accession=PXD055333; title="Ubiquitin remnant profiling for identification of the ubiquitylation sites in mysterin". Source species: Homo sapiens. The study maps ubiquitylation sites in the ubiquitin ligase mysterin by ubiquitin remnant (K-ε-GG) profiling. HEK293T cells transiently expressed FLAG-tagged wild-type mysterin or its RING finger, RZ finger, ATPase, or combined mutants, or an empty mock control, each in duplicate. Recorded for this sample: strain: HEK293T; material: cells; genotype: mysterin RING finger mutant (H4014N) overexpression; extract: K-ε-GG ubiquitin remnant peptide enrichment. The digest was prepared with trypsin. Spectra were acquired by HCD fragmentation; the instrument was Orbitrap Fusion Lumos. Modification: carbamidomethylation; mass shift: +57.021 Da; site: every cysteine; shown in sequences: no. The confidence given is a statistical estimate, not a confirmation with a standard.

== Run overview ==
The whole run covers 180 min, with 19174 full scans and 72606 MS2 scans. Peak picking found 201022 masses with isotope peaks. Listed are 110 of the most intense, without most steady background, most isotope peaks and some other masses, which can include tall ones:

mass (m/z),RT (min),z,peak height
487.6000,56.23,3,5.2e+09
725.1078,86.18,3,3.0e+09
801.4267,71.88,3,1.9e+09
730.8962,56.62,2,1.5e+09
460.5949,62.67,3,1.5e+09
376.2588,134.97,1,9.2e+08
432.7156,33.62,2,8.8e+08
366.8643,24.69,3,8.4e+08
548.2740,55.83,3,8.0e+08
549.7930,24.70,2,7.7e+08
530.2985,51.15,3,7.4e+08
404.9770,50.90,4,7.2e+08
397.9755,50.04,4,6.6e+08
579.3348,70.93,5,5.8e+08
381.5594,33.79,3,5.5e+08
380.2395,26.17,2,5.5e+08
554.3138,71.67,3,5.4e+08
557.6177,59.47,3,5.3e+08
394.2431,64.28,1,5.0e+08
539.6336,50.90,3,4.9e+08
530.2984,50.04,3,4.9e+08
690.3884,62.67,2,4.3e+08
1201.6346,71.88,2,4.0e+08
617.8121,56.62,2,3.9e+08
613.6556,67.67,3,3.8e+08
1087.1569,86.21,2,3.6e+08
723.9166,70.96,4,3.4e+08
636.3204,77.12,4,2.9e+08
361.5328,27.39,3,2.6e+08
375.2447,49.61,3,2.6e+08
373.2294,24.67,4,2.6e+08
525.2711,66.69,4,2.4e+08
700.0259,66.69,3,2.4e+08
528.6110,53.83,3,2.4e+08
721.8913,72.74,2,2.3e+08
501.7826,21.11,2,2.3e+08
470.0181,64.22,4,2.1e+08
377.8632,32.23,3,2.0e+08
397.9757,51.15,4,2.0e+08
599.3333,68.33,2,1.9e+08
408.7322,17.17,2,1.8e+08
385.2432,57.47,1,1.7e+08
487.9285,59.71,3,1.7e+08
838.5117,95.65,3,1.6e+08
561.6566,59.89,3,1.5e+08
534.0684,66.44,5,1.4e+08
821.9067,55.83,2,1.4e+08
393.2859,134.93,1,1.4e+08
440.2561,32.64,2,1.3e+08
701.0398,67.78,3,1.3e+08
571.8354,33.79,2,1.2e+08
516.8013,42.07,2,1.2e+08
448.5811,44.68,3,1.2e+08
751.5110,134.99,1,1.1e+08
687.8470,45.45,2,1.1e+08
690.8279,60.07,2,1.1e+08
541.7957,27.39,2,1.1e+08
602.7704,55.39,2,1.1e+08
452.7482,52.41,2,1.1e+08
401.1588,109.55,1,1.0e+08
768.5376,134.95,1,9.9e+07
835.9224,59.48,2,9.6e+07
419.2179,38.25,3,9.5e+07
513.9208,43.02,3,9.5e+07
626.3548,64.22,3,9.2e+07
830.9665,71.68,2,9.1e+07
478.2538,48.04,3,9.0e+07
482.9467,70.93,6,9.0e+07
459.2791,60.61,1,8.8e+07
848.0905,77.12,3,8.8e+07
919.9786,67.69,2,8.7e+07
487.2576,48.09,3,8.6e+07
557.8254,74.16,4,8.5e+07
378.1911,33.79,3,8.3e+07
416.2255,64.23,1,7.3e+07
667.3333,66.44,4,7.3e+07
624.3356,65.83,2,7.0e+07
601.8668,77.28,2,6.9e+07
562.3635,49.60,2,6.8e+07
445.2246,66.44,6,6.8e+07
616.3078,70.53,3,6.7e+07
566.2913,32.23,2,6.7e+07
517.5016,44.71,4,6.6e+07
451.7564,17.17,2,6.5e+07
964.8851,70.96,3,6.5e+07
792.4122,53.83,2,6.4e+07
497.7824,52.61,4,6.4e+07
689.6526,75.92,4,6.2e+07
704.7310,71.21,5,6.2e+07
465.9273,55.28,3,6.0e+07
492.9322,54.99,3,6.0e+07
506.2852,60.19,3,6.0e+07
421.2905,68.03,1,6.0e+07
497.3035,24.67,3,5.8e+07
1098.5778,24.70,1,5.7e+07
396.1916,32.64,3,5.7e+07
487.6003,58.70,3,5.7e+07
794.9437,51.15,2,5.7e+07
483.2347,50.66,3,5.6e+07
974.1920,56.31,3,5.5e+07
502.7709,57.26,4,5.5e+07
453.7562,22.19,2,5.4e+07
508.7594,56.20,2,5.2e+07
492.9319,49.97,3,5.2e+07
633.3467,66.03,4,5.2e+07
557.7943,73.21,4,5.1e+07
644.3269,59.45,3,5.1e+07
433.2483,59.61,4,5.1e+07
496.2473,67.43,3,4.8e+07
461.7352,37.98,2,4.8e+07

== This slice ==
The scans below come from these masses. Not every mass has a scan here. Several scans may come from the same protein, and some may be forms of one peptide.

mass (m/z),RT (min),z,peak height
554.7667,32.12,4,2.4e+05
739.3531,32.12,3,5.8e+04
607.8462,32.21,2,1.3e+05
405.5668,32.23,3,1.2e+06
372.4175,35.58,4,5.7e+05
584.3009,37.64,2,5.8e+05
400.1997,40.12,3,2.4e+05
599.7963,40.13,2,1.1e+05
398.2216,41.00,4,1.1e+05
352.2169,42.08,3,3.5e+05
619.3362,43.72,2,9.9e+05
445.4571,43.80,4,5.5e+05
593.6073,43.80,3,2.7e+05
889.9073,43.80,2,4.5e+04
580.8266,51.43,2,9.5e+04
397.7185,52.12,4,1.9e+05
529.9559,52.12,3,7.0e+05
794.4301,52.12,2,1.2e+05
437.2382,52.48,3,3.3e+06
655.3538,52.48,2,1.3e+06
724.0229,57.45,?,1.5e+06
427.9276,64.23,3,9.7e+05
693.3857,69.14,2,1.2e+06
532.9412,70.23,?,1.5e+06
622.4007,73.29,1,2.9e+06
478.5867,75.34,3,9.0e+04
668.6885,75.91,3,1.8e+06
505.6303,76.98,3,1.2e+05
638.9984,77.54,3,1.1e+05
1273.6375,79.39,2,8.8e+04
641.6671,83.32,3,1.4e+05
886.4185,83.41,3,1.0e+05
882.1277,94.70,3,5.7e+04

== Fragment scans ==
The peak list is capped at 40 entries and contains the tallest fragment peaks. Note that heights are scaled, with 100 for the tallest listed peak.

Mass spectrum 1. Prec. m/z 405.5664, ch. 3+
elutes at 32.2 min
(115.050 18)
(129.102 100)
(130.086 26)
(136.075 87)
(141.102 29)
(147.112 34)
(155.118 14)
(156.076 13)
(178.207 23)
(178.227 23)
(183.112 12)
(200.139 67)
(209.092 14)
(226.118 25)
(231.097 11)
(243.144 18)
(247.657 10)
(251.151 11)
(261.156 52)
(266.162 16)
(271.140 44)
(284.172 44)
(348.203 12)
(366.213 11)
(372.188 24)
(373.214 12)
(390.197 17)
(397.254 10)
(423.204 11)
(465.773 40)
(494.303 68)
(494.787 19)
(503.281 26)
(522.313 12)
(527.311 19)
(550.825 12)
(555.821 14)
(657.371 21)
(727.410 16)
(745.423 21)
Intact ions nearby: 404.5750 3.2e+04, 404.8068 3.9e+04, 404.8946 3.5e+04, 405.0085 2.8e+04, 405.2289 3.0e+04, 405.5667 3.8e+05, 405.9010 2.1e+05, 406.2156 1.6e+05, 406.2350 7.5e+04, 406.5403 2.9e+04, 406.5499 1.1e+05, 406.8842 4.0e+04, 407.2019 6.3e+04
Peak labels:
y1: 147.112
y2: 261.156
y3: 390.197
y4: 503.281
y6: 745.423
y6++: 373.214
y8++: 550.825
y1-H2O: 129.102
y1-NH3: 130.086
y3-H2O: 372.188
y4-H2O++: 243.144
y6-H2O: 727.410
a2: 200.139
Interpretation: NLK[+114.0429]NKIENK
Estimated probability: 0.45
Alternative assignments: NLK[+114.0429]NKLENK (confidence 0.45); NLKNK[+114.0429]IENK (confidence 0.05)
Protein: PRA1 family protein 3 (ARL6IP5, O75915) (or a close relative)

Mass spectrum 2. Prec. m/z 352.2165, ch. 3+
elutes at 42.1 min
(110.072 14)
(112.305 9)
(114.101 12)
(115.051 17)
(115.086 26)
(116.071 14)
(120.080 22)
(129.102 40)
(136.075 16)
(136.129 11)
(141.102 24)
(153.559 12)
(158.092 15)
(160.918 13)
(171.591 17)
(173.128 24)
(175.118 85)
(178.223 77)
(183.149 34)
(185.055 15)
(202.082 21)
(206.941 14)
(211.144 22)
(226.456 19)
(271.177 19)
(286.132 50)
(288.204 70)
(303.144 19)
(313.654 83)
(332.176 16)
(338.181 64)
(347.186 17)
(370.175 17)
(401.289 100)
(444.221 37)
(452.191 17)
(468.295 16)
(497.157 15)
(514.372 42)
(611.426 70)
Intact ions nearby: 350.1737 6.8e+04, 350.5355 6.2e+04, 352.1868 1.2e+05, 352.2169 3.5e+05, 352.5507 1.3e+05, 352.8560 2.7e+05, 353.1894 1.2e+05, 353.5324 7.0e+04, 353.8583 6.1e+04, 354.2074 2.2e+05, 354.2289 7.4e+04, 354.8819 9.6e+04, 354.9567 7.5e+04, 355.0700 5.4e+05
Peak labels:
y1: 175.118
y2: 288.204
y3: 401.289
y4: 514.372
y5: 611.426
b2: 202.082
b3: 444.221
y1-NH3: 158.092
y2-NH3: 271.177
b2-NH3: 185.055
Interpretation: SNK[+114.0429]PIILR
Estimated probability: 0.99
Protein: Desmoplakin (DSP, P15924)

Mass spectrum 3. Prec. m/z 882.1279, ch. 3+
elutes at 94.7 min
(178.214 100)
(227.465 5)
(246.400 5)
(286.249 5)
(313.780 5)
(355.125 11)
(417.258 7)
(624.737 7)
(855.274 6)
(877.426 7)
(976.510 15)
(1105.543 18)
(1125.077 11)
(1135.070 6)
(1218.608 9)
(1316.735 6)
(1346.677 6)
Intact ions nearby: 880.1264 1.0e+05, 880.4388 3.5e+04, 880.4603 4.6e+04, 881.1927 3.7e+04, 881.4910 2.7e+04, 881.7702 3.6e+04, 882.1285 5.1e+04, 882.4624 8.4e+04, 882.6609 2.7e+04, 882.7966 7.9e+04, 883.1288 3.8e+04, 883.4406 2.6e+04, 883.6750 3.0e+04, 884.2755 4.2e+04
Peak labels:
y2: 417.258
y7: 976.510
y8: 1105.543
y10: 1346.677
b3-H2O: 355.125
Interpretation: EDQLGLSLLSLEQLESEETLK[+114.0429]R
Estimated probability: 0.60
Alternative assignments: something unlisted (confidence 0.40)
Protein: General transcription and DNA repair factor IIH helicase subunit XPD (ERCC2, P18074), if the peptide is right

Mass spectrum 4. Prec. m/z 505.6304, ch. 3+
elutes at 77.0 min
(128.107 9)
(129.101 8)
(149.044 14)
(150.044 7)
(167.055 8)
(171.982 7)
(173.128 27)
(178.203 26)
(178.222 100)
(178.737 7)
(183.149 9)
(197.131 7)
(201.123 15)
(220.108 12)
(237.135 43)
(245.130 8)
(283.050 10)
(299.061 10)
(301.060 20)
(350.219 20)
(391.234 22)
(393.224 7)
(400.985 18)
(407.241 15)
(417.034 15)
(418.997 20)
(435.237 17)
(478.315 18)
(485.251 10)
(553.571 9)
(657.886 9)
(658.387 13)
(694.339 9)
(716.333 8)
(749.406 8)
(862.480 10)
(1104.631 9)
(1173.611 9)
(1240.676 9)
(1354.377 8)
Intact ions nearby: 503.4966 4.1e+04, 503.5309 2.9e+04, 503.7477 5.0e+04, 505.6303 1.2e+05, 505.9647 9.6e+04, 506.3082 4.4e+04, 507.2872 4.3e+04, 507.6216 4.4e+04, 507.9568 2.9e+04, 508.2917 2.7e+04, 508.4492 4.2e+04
Peak labels:
y3: 391.234
y6: 749.406
y7: 862.480
y8: 1104.631
y10++: 657.886
b2: 201.123
y1-H2O: 129.101
a2: 173.128
y10++ isotope: 658.387
Interpretation: VTPIK[+114.0429]IMNLPFK
Estimated probability: 0.90
Protein: RNA-binding protein 12B (RBM12B, Q8IXT5)

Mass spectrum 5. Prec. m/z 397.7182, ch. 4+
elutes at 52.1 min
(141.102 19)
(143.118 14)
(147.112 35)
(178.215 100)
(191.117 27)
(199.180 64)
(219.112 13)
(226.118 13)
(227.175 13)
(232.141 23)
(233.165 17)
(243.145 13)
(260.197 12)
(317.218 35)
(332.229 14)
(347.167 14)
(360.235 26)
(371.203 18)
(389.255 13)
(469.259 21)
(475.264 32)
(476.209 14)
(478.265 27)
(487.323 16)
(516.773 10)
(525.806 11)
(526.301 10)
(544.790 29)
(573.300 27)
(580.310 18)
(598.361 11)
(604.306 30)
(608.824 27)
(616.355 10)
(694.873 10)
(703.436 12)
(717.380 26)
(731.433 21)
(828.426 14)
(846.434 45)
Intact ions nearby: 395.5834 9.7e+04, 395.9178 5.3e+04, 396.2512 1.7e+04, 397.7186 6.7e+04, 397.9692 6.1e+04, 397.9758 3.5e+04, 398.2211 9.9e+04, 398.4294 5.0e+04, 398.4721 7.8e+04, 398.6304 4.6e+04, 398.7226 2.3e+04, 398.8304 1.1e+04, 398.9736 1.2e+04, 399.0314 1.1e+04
Peak labels:
y1: 147.112
y2: 260.197
y3: 317.218
y5: 487.323
b2: 243.145
y6-H2O: 598.361
b2-NH3: 226.118
Interpretation: NKLENK[+114.0429]MEGIGLK
Estimated probability: 0.98
Protein: PRA1 family protein 3 (ARL6IP5, O75915)

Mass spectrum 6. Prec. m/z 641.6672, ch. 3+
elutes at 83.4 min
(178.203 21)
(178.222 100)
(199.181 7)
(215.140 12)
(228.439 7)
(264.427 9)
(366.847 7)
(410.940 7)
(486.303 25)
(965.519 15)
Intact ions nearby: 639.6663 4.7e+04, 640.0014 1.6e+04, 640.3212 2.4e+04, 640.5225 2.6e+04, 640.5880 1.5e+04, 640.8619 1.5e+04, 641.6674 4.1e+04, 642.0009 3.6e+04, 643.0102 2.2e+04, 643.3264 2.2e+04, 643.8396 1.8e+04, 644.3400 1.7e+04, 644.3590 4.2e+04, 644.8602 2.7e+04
Peak labels:
y3: 486.303
y7: 965.519
b2: 215.140
Interpretation: ITSEAEDLVANFFPK[+114.0429]K
Estimated probability: 0.55
Alternative assignments: something unlisted (confidence 0.45)
Protein: Proteasome activator complex subunit 3 (PSME3, P61289), if the peptide is right

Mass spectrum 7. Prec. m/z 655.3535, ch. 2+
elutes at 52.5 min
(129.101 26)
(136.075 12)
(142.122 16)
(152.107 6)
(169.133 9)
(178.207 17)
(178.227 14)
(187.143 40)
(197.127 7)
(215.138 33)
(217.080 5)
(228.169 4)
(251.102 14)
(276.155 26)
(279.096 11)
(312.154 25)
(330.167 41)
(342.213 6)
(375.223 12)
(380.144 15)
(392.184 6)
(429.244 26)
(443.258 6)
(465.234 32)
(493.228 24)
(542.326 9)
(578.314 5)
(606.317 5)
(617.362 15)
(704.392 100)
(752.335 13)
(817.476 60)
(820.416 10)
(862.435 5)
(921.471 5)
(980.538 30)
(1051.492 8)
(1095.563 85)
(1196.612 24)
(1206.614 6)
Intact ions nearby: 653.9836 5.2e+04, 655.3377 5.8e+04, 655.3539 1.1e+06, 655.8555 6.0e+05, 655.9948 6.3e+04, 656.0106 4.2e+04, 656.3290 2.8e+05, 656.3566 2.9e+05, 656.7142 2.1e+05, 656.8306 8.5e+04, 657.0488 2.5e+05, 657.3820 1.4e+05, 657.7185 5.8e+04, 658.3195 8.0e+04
Peak labels:
y2: 276.155
y3: 375.223
y4: 617.362
y5: 704.392
y6: 817.476
y7: 980.538
y8: 1095.563
y9: 1196.612
b2: 215.138
b3: 330.167
b4: 493.228
b5: 606.317
b2-H2O: 197.127
b3-H2O: 312.154
a2: 187.143
a4: 465.234
a5: 578.314
int TD: 217.080
int VK: 228.169
int DY-CO: 251.102
int DY: 279.096
int K[+114.0429]V: 342.213
int TDY: 380.144
int DYI: 392.184
int SK[+114.0429]V: 429.244
int ISK[+114.0429]: 443.258
int ISK[+114.0429]V: 542.326
imm(Y): 136.075
Interpretation: LTDYISK[+114.0429]VKE
Estimated probability: 0.99
Protein: PRA1 family protein 3 (ARL6IP5, O75915)

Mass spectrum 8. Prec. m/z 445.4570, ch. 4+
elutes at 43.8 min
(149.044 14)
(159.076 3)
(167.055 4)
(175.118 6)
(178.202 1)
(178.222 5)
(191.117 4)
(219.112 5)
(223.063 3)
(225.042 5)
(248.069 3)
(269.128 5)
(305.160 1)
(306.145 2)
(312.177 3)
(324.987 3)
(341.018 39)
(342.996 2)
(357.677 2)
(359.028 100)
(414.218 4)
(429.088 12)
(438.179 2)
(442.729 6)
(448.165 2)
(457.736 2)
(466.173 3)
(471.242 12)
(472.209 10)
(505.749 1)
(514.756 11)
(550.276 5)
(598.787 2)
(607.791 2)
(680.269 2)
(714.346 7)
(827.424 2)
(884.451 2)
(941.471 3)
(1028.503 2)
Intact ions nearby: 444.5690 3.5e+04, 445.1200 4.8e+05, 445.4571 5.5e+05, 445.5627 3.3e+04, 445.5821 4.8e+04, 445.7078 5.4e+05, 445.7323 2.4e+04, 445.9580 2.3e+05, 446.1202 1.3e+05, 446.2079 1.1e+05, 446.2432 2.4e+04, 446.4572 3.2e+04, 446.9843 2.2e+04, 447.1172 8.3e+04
Peak labels:
y1: 175.118
y2: 312.177
y3: 472.209
y4: 714.346
y4++: 357.677
y5: 827.424
y5++: 414.218
y6: 884.451
y6++: 442.729
y7: 941.471
y7++: 471.242
y8: 1028.503
y8++: 514.756
y9++: 550.276
y10++: 607.791
b2: 219.112
b3: 306.145
b4: 466.173
b6: 680.269
y8-H2O++: 505.749
y10-H2O++: 598.787
b4-H2O: 448.165
a2: 191.117
a4: 438.179
Interpretation: FASCVDASGGLK[+114.0429]CHR
Estimated probability: 0.99
Protein: RNA-binding protein 12B (RBM12B, Q8IXT5)

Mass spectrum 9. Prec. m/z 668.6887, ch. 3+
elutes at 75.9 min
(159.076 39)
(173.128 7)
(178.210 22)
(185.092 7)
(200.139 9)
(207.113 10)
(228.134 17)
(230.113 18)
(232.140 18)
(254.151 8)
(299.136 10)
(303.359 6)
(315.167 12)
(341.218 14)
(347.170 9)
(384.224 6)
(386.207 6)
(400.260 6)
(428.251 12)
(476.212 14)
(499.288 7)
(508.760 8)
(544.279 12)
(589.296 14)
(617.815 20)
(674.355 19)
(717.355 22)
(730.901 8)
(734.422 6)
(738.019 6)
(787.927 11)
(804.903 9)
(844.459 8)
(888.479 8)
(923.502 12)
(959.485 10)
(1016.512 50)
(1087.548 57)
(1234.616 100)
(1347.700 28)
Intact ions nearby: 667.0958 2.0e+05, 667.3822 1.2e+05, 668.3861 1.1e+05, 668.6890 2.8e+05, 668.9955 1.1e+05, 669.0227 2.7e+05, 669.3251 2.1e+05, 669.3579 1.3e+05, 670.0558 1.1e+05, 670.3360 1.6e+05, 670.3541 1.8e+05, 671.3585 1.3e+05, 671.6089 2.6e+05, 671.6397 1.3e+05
Peak labels:
y11++: 730.901
y12++: 787.927
y13++: 844.459
b6: 544.279
b4-H2O: 299.136
Interpretation: TASGLNKSQILEMNQKK[+114.0429]
Estimated probability: 0.30
Alternative assignments: TASGLNK[+114.0429]SQILEMNQKK (confidence 0.15); TASGLNKSQILEMNQK[+114.0429]K (confidence 0.10); something unlisted (confidence 0.45)
The doubt is over which residue is modified.
Protein: Required for meiotic nuclear division protein 1 homolog (RMND1, Q9NWS8), if the peptide is right

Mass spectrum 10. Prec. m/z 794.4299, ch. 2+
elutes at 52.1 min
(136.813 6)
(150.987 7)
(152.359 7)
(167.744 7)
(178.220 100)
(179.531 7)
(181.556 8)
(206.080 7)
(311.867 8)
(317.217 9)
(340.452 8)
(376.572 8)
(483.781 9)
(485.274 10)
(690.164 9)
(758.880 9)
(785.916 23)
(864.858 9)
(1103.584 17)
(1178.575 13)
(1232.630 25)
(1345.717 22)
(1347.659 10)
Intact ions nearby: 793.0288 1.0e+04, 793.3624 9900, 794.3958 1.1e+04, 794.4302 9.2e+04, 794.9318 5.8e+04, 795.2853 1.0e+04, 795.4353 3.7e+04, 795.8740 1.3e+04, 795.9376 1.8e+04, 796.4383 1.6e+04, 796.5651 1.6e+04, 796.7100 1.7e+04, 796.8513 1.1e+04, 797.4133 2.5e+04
Peak labels:
y3: 317.217
y9: 1103.584
y10: 1232.630
y11: 1345.717
b4: 485.274
precursor-NH3++: 785.916
Interpretation: NKLENK[+114.0429]MEGIGLK
Estimated probability: 0.90
Protein: PRA1 family protein 3 (ARL6IP5, O75915)

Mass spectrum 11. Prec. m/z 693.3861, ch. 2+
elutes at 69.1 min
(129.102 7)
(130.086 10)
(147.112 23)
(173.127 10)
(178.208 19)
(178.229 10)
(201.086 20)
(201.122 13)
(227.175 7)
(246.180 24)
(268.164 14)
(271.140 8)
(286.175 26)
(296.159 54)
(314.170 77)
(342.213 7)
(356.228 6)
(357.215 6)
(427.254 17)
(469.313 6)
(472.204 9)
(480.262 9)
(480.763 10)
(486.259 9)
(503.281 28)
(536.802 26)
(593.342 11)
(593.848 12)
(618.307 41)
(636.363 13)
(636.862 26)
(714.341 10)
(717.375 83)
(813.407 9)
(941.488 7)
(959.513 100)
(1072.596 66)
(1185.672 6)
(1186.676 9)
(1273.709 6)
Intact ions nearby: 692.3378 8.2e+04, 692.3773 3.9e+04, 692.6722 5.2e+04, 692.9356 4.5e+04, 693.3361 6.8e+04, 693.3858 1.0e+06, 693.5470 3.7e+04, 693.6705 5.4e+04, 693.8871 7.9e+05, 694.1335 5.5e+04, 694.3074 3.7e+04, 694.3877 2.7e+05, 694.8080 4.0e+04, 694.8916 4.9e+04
Peak labels:
y1: 147.112
y2: 246.180
y4: 503.281
y5: 618.307
y6: 717.375
y7: 959.513
y7++: 480.262
y8: 1072.596
y8++: 536.802
y9: 1185.672
y9++: 593.342
y10++: 636.862
b2: 201.086
b3: 314.170
b4: 427.254
y1-H2O: 129.102
y1-NH3: 130.086
y3-H2O: 357.215
y4-NH3: 486.259
b3-H2O: 296.159
a3: 286.175
int SL-CO: 173.127
int SL: 201.122
int LL: 227.175
int K[+114.0429]V: 342.213
int LK[+114.0429]: 356.228
int LLK[+114.0429]: 469.313
int VDQE: 472.204
y7++ isotope: 480.763
y9++ isotope: 593.848
Interpretation: [+42.0106]-ASLLK[+114.0429]VDQEVK
Estimated probability: 0.99
Protein: Proteasome activator complex subunit 3 (PSME3, P61289)

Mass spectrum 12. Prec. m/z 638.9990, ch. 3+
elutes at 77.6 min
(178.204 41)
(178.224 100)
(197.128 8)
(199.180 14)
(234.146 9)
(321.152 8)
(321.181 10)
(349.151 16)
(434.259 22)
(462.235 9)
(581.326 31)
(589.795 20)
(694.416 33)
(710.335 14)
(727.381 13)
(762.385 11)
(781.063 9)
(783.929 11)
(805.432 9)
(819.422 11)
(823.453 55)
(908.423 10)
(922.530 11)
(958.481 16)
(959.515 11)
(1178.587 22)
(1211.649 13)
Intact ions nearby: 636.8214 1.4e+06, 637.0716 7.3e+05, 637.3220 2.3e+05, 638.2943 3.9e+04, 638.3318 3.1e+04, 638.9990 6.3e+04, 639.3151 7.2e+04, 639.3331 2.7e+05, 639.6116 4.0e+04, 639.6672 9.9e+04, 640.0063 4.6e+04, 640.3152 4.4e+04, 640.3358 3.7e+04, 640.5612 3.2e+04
Peak labels:
y2: 234.146
y3: 321.181
y4: 434.259
y5: 581.326
y6: 694.416
y7: 823.453
y8: 922.530
y12++: 727.381
y13++: 783.929
b4: 349.151
b5: 462.235
y7-H2O: 805.432
Interpretation: SGGFIK[+114.0429]DSSVELFLSSK
Estimated probability: 0.99
Protein: RNA-binding protein 12B (RBM12B, Q8IXT5)

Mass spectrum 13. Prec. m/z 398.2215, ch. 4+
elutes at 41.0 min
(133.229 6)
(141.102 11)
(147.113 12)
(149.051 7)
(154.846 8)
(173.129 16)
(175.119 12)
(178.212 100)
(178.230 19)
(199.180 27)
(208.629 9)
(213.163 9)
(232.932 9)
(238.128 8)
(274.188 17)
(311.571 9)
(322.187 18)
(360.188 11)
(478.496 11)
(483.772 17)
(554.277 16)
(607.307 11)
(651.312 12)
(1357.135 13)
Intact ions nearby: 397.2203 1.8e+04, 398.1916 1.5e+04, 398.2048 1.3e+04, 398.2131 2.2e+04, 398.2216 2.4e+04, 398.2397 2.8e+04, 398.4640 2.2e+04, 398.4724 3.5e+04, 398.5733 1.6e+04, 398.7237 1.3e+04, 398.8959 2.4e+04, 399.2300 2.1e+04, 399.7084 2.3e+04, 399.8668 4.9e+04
Peak labels:
y1: 175.119
y2: 322.187
y5: 651.312
b2: 213.163
Interpretation: VISKPATK[+114.0429]EAEFR
Estimated probability: 0.50
Alternative assignments: VISK[+114.0429]PATKEAEFR (confidence 0.30); something unlisted (confidence 0.20)
The doubt is over which residue is modified.
Protein: Coiled-coil domain-containing protein 8 (CCDC8, Q9H0W5), if the peptide is right

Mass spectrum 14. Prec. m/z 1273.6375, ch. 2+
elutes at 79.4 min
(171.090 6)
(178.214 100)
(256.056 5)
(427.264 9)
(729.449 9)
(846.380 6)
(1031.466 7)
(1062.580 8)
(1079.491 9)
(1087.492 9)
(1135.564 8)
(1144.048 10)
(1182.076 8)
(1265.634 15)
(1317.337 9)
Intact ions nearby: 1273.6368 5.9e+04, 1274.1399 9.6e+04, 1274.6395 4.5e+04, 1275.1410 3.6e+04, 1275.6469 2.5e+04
Peak labels:
y6: 729.449
y9: 1062.580
b3: 427.264
b9: 1135.564
b18++: 1087.492
b19++: 1144.048
Interpretation: ALK[+114.0429]GQFNFDHPDAFDNELILK
Estimated probability: 0.90
Protein: Uridine-cytidine kinase 2 (UCK2, Q9BZX2)

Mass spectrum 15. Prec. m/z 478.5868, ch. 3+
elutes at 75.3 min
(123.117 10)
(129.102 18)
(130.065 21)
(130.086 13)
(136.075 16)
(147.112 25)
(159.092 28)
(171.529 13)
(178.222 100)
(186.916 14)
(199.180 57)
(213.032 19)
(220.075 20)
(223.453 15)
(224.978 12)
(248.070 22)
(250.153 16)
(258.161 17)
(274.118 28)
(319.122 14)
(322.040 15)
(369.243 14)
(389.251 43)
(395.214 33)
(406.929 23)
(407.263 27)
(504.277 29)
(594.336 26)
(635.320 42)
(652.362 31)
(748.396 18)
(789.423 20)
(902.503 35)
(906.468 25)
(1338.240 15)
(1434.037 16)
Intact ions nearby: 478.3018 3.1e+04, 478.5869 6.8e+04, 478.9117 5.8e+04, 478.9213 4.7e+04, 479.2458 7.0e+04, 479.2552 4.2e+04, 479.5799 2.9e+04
Peak labels:
y1: 147.112
y2: 389.251
y3: 504.277
y4: 635.320
y5: 748.396
y7: 906.468
y1-H2O: 129.102
y1-NH3: 130.086
a2: 199.180
imm(W): 159.092
Interpretation: LIDWSALMDK[+114.0429]K
Estimated probability: 0.99
Protein: Serine/threonine-protein kinase N2 (PKN2, Q16513)

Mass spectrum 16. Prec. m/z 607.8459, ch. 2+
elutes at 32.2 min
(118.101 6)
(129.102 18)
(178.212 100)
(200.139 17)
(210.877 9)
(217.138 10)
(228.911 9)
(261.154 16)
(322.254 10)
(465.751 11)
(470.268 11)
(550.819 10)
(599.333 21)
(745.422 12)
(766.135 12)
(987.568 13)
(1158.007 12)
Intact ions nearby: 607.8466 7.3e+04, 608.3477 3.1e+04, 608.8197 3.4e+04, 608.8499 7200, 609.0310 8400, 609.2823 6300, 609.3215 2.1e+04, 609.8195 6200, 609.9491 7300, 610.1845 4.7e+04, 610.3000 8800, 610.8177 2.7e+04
Peak labels:
y2: 261.154
y6: 745.422
y8++: 550.819
b3: 470.268
y1-H2O: 129.102
a2: 200.139
precursor-NH3++: 599.333
Interpretation: NLK[+114.0429]NKIENK
Estimated probability: 0.45
Alternative assignments: NLK[+114.0429]NKLENK (confidence 0.45); NLKNK[+114.0429]IENK (confidence 0.10)
Protein: PRA1 family protein 3 (ARL6IP5, O75915) (or a close relative)

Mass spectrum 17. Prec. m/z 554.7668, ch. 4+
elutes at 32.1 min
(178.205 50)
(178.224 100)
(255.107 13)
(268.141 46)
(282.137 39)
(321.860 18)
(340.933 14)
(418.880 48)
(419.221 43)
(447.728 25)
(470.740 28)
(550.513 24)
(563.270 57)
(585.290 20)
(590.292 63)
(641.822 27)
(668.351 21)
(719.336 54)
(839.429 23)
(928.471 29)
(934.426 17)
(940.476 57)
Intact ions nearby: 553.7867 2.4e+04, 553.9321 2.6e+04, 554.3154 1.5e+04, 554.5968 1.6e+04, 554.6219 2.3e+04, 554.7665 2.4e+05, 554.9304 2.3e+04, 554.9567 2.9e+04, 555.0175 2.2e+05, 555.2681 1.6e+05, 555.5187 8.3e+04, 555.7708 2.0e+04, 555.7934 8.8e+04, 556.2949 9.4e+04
Peak labels:
y4: 419.221
y6: 590.292
y7: 719.336
y9: 934.426
b5: 563.270
b5++: 282.137
b10++: 641.822
b2-NH3: 255.107
precursor-NH3++++: 550.513
Interpretation: DRPGHVSQK[+114.0429]YSQEGNSGQK
Estimated probability: 0.90
Protein: RNA-binding protein 12B (RBM12B, Q8IXT5)

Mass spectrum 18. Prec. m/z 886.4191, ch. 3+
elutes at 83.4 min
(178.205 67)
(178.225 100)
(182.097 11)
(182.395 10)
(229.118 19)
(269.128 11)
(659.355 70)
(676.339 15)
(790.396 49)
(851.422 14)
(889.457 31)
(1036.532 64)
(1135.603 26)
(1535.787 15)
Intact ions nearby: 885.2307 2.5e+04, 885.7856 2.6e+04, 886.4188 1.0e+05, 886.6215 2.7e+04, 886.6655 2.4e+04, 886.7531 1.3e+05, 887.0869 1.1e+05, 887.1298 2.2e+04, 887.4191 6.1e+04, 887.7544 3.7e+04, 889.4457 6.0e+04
Peak labels:
y6: 659.355
y7: 790.396
y8: 889.457
y9: 1036.532
y10: 1135.603
b2: 229.118
Interpretation: LDECEEAFQGTK[+114.0429]VFVMPNGMLK
Estimated probability: 0.90
Protein: Proteasome activator complex subunit 3 (PSME3, P61289)

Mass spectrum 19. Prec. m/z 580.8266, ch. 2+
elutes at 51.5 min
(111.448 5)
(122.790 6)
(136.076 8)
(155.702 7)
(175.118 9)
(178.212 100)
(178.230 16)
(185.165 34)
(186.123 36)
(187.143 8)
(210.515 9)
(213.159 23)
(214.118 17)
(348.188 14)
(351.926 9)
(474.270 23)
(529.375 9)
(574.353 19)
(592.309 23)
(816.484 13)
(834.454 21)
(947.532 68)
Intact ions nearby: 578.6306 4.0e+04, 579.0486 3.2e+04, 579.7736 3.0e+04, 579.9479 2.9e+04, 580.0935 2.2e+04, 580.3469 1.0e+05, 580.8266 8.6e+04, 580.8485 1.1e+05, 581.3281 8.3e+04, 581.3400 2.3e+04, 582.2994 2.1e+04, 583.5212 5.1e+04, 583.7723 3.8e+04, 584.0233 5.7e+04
Peak labels:
y4: 348.188
y6: 574.353
y7: 816.484
y8: 947.532
y8++: 474.270
b2: 214.118
a2: 186.123
Interpretation: NVMK[+114.0429]LLGSGK
Estimated probability: 0.90
Protein: Serine/threonine-protein kinase N2 (PKN2, Q16513)

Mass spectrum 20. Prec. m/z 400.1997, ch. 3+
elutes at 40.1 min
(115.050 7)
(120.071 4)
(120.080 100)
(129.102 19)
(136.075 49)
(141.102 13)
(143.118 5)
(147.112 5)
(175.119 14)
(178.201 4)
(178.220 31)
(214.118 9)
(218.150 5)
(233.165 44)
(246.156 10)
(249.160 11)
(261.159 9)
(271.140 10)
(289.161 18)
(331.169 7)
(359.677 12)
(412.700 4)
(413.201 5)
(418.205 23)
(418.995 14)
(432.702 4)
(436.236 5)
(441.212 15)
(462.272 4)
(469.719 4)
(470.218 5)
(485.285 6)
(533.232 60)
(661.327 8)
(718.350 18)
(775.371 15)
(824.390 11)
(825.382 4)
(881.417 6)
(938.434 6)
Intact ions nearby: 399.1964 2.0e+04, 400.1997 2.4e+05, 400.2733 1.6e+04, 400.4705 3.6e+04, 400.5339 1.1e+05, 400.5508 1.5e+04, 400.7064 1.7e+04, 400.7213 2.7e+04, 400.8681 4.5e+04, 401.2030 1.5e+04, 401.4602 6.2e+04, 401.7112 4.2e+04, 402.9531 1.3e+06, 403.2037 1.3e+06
Peak labels:
y1: 175.119
y2: 289.161
y3: 418.205
y4: 533.232
y5: 775.371
y6: 938.434
y6++: 469.719
b2: 261.159
a2: 233.165
imm(F): 120.080
imm(Y): 136.075
y6++ isotope: 470.218
Interpretation: FLYK[+114.0429]DENR
Estimated probability: 0.99
Protein: RNA-binding protein 12B (RBM12B, Q8IXT5)

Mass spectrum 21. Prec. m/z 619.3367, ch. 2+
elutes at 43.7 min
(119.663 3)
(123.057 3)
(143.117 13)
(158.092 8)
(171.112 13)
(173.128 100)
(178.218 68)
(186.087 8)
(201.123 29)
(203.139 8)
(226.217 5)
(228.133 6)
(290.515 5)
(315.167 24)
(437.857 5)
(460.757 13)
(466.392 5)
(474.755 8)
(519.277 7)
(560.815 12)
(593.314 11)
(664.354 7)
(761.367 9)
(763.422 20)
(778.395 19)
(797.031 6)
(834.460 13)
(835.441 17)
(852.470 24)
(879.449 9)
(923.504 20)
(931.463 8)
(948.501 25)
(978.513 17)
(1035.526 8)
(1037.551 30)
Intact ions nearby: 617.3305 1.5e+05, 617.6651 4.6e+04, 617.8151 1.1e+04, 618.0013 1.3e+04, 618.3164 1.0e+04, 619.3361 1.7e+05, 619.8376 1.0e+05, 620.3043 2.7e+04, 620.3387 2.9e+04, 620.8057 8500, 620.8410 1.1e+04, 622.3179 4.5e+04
Peak labels:
y7: 923.504
y8: 1037.551
y8++: 519.277
b2: 201.123
b3: 315.167
a2: 173.128
Interpretation: VTNHPSNKVK[+114.0429]
Estimated probability: 0.35
Alternative assignments: VTNHPSNK[+114.0429]VK (confidence 0.25); something unlisted (confidence 0.40)
The doubt is over which residue is modified.
Protein: Methyl-CpG-binding domain protein 2 (MBD2, Q9UBB5), if the peptide is right

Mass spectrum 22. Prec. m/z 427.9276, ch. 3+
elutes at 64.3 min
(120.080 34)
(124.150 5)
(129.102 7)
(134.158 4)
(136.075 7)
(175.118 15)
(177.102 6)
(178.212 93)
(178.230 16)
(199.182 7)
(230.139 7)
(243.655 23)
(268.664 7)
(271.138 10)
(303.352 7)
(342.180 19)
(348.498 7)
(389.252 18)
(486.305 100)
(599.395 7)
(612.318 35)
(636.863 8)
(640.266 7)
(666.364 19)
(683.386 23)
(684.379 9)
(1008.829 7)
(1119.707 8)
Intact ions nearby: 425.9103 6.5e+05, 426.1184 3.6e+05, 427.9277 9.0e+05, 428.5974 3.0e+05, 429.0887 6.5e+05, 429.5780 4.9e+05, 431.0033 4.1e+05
Peak labels:
y1: 175.118
y3: 389.252
y4: 486.305
y4++: 243.655
y5: 599.395
b4++: 268.664
b5: 683.386
b5-NH3: 666.364
int PPF: 342.180
imm(F): 120.080
Interpretation: VK[+114.0429]PPFIPTIR
Estimated probability: 0.99
Protein: Serine/threonine-protein kinase N2 (PKN2, Q16513)

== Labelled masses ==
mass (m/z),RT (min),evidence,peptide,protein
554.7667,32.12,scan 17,DRPGHVSQK[+114.0429]YSQEGNSGQK,RBM12B
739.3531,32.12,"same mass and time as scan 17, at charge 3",DRPGHVSQK[+114.0429]YSQEGNSGQK,RBM12B
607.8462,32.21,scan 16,NLK[+114.0429]NKIENK (site uncertain),ARL6IP5 (or a close relative)
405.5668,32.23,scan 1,NLK[+114.0429]NKIENK (site uncertain),ARL6IP5 (or a close relative)
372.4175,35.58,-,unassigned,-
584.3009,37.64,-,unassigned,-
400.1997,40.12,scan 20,FLYK[+114.0429]DENR,RBM12B
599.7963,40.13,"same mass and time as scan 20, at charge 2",FLYK[+114.0429]DENR,RBM12B
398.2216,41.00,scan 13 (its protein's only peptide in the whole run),VISKPATK[+114.0429]EAEFR (uncertain),"CCDC8, if the peptide is right (rests on one peptide)"
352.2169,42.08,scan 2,SNK[+114.0429]PIILR,DSP
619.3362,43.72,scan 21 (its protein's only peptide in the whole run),VTNHPSNKVK[+114.0429] (only a guess),"MBD2, if the peptide is right (rests on one peptide)"
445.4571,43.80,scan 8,FASCVDASGGLK[+114.0429]CHR,RBM12B
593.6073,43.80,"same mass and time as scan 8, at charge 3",FASCVDASGGLK[+114.0429]CHR,RBM12B
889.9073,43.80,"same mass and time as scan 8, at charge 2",FASCVDASGGLK[+114.0429]CHR,RBM12B
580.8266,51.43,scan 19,NVMK[+114.0429]LLGSGK,PKN2
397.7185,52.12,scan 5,NKLENK[+114.0429]MEGIGLK,ARL6IP5
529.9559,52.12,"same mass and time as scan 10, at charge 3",NKLENK[+114.0429]MEGIGLK,ARL6IP5
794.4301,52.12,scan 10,NKLENK[+114.0429]MEGIGLK,ARL6IP5
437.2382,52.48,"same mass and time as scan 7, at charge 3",LTDYISK[+114.0429]VKE,ARL6IP5
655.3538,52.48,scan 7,LTDYISK[+114.0429]VKE,ARL6IP5
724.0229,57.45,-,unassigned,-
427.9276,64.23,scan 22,VK[+114.0429]PPFIPTIR,PKN2
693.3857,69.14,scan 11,[+42.0106]-ASLLK[+114.0429]VDQEVK,PSME3
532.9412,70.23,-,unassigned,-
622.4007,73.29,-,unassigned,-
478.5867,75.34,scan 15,LIDWSALMDK[+114.0429]K,PKN2
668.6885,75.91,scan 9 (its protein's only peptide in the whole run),TASGLNKSQILEMNQKK[+114.0429] (only a guess),"RMND1, if the peptide is right (rests on one peptide)"
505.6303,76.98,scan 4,VTPIK[+114.0429]IMNLPFK,RBM12B
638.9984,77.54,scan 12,SGGFIK[+114.0429]DSSVELFLSSK,RBM12B
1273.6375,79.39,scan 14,ALK[+114.0429]GQFNFDHPDAFDNELILK,UCK2
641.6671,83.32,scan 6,ITSEAEDLVANFFPK[+114.0429]K (uncertain),"PSME3, if the peptide is right"
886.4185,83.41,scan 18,LDECEEAFQGTK[+114.0429]VFVMPNGMLK,PSME3
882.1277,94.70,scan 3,EDQLGLSLLSLEQLESEETLK[+114.0429]R (uncertain),"ERCC2, if the peptide is right"

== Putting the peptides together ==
- Scans 1, 5, 7, 10 and 16: 3 peptides of PRA1 family protein 3 (ARL6IP5, O75915). These scans cover residues 143-158 and 179-188 of its 188 residues. 1 of the peptides could also come from a close relative.
- Scans 4, 8, 12, 17 and 20: 5 peptides of RNA-binding protein 12B (RBM12B, Q8IXT5). These scans cover residues 60-76, 201-215, 316-323, 381-399 and 924-935 of its 1001 residues.
- Scans 11 and 18: 2 peptides of Proteasome activator complex subunit 3 (PSME3, P61289). These scans cover residues 2-12 and 89-110 of its 254 residues. Scan 6 may belong here too.
- Scans 15, 19 and 22: 3 peptides of Serine/threonine-protein kinase N2 (PKN2, Q16513). These scans cover residues 238-247 and 918-938 of its 984 residues.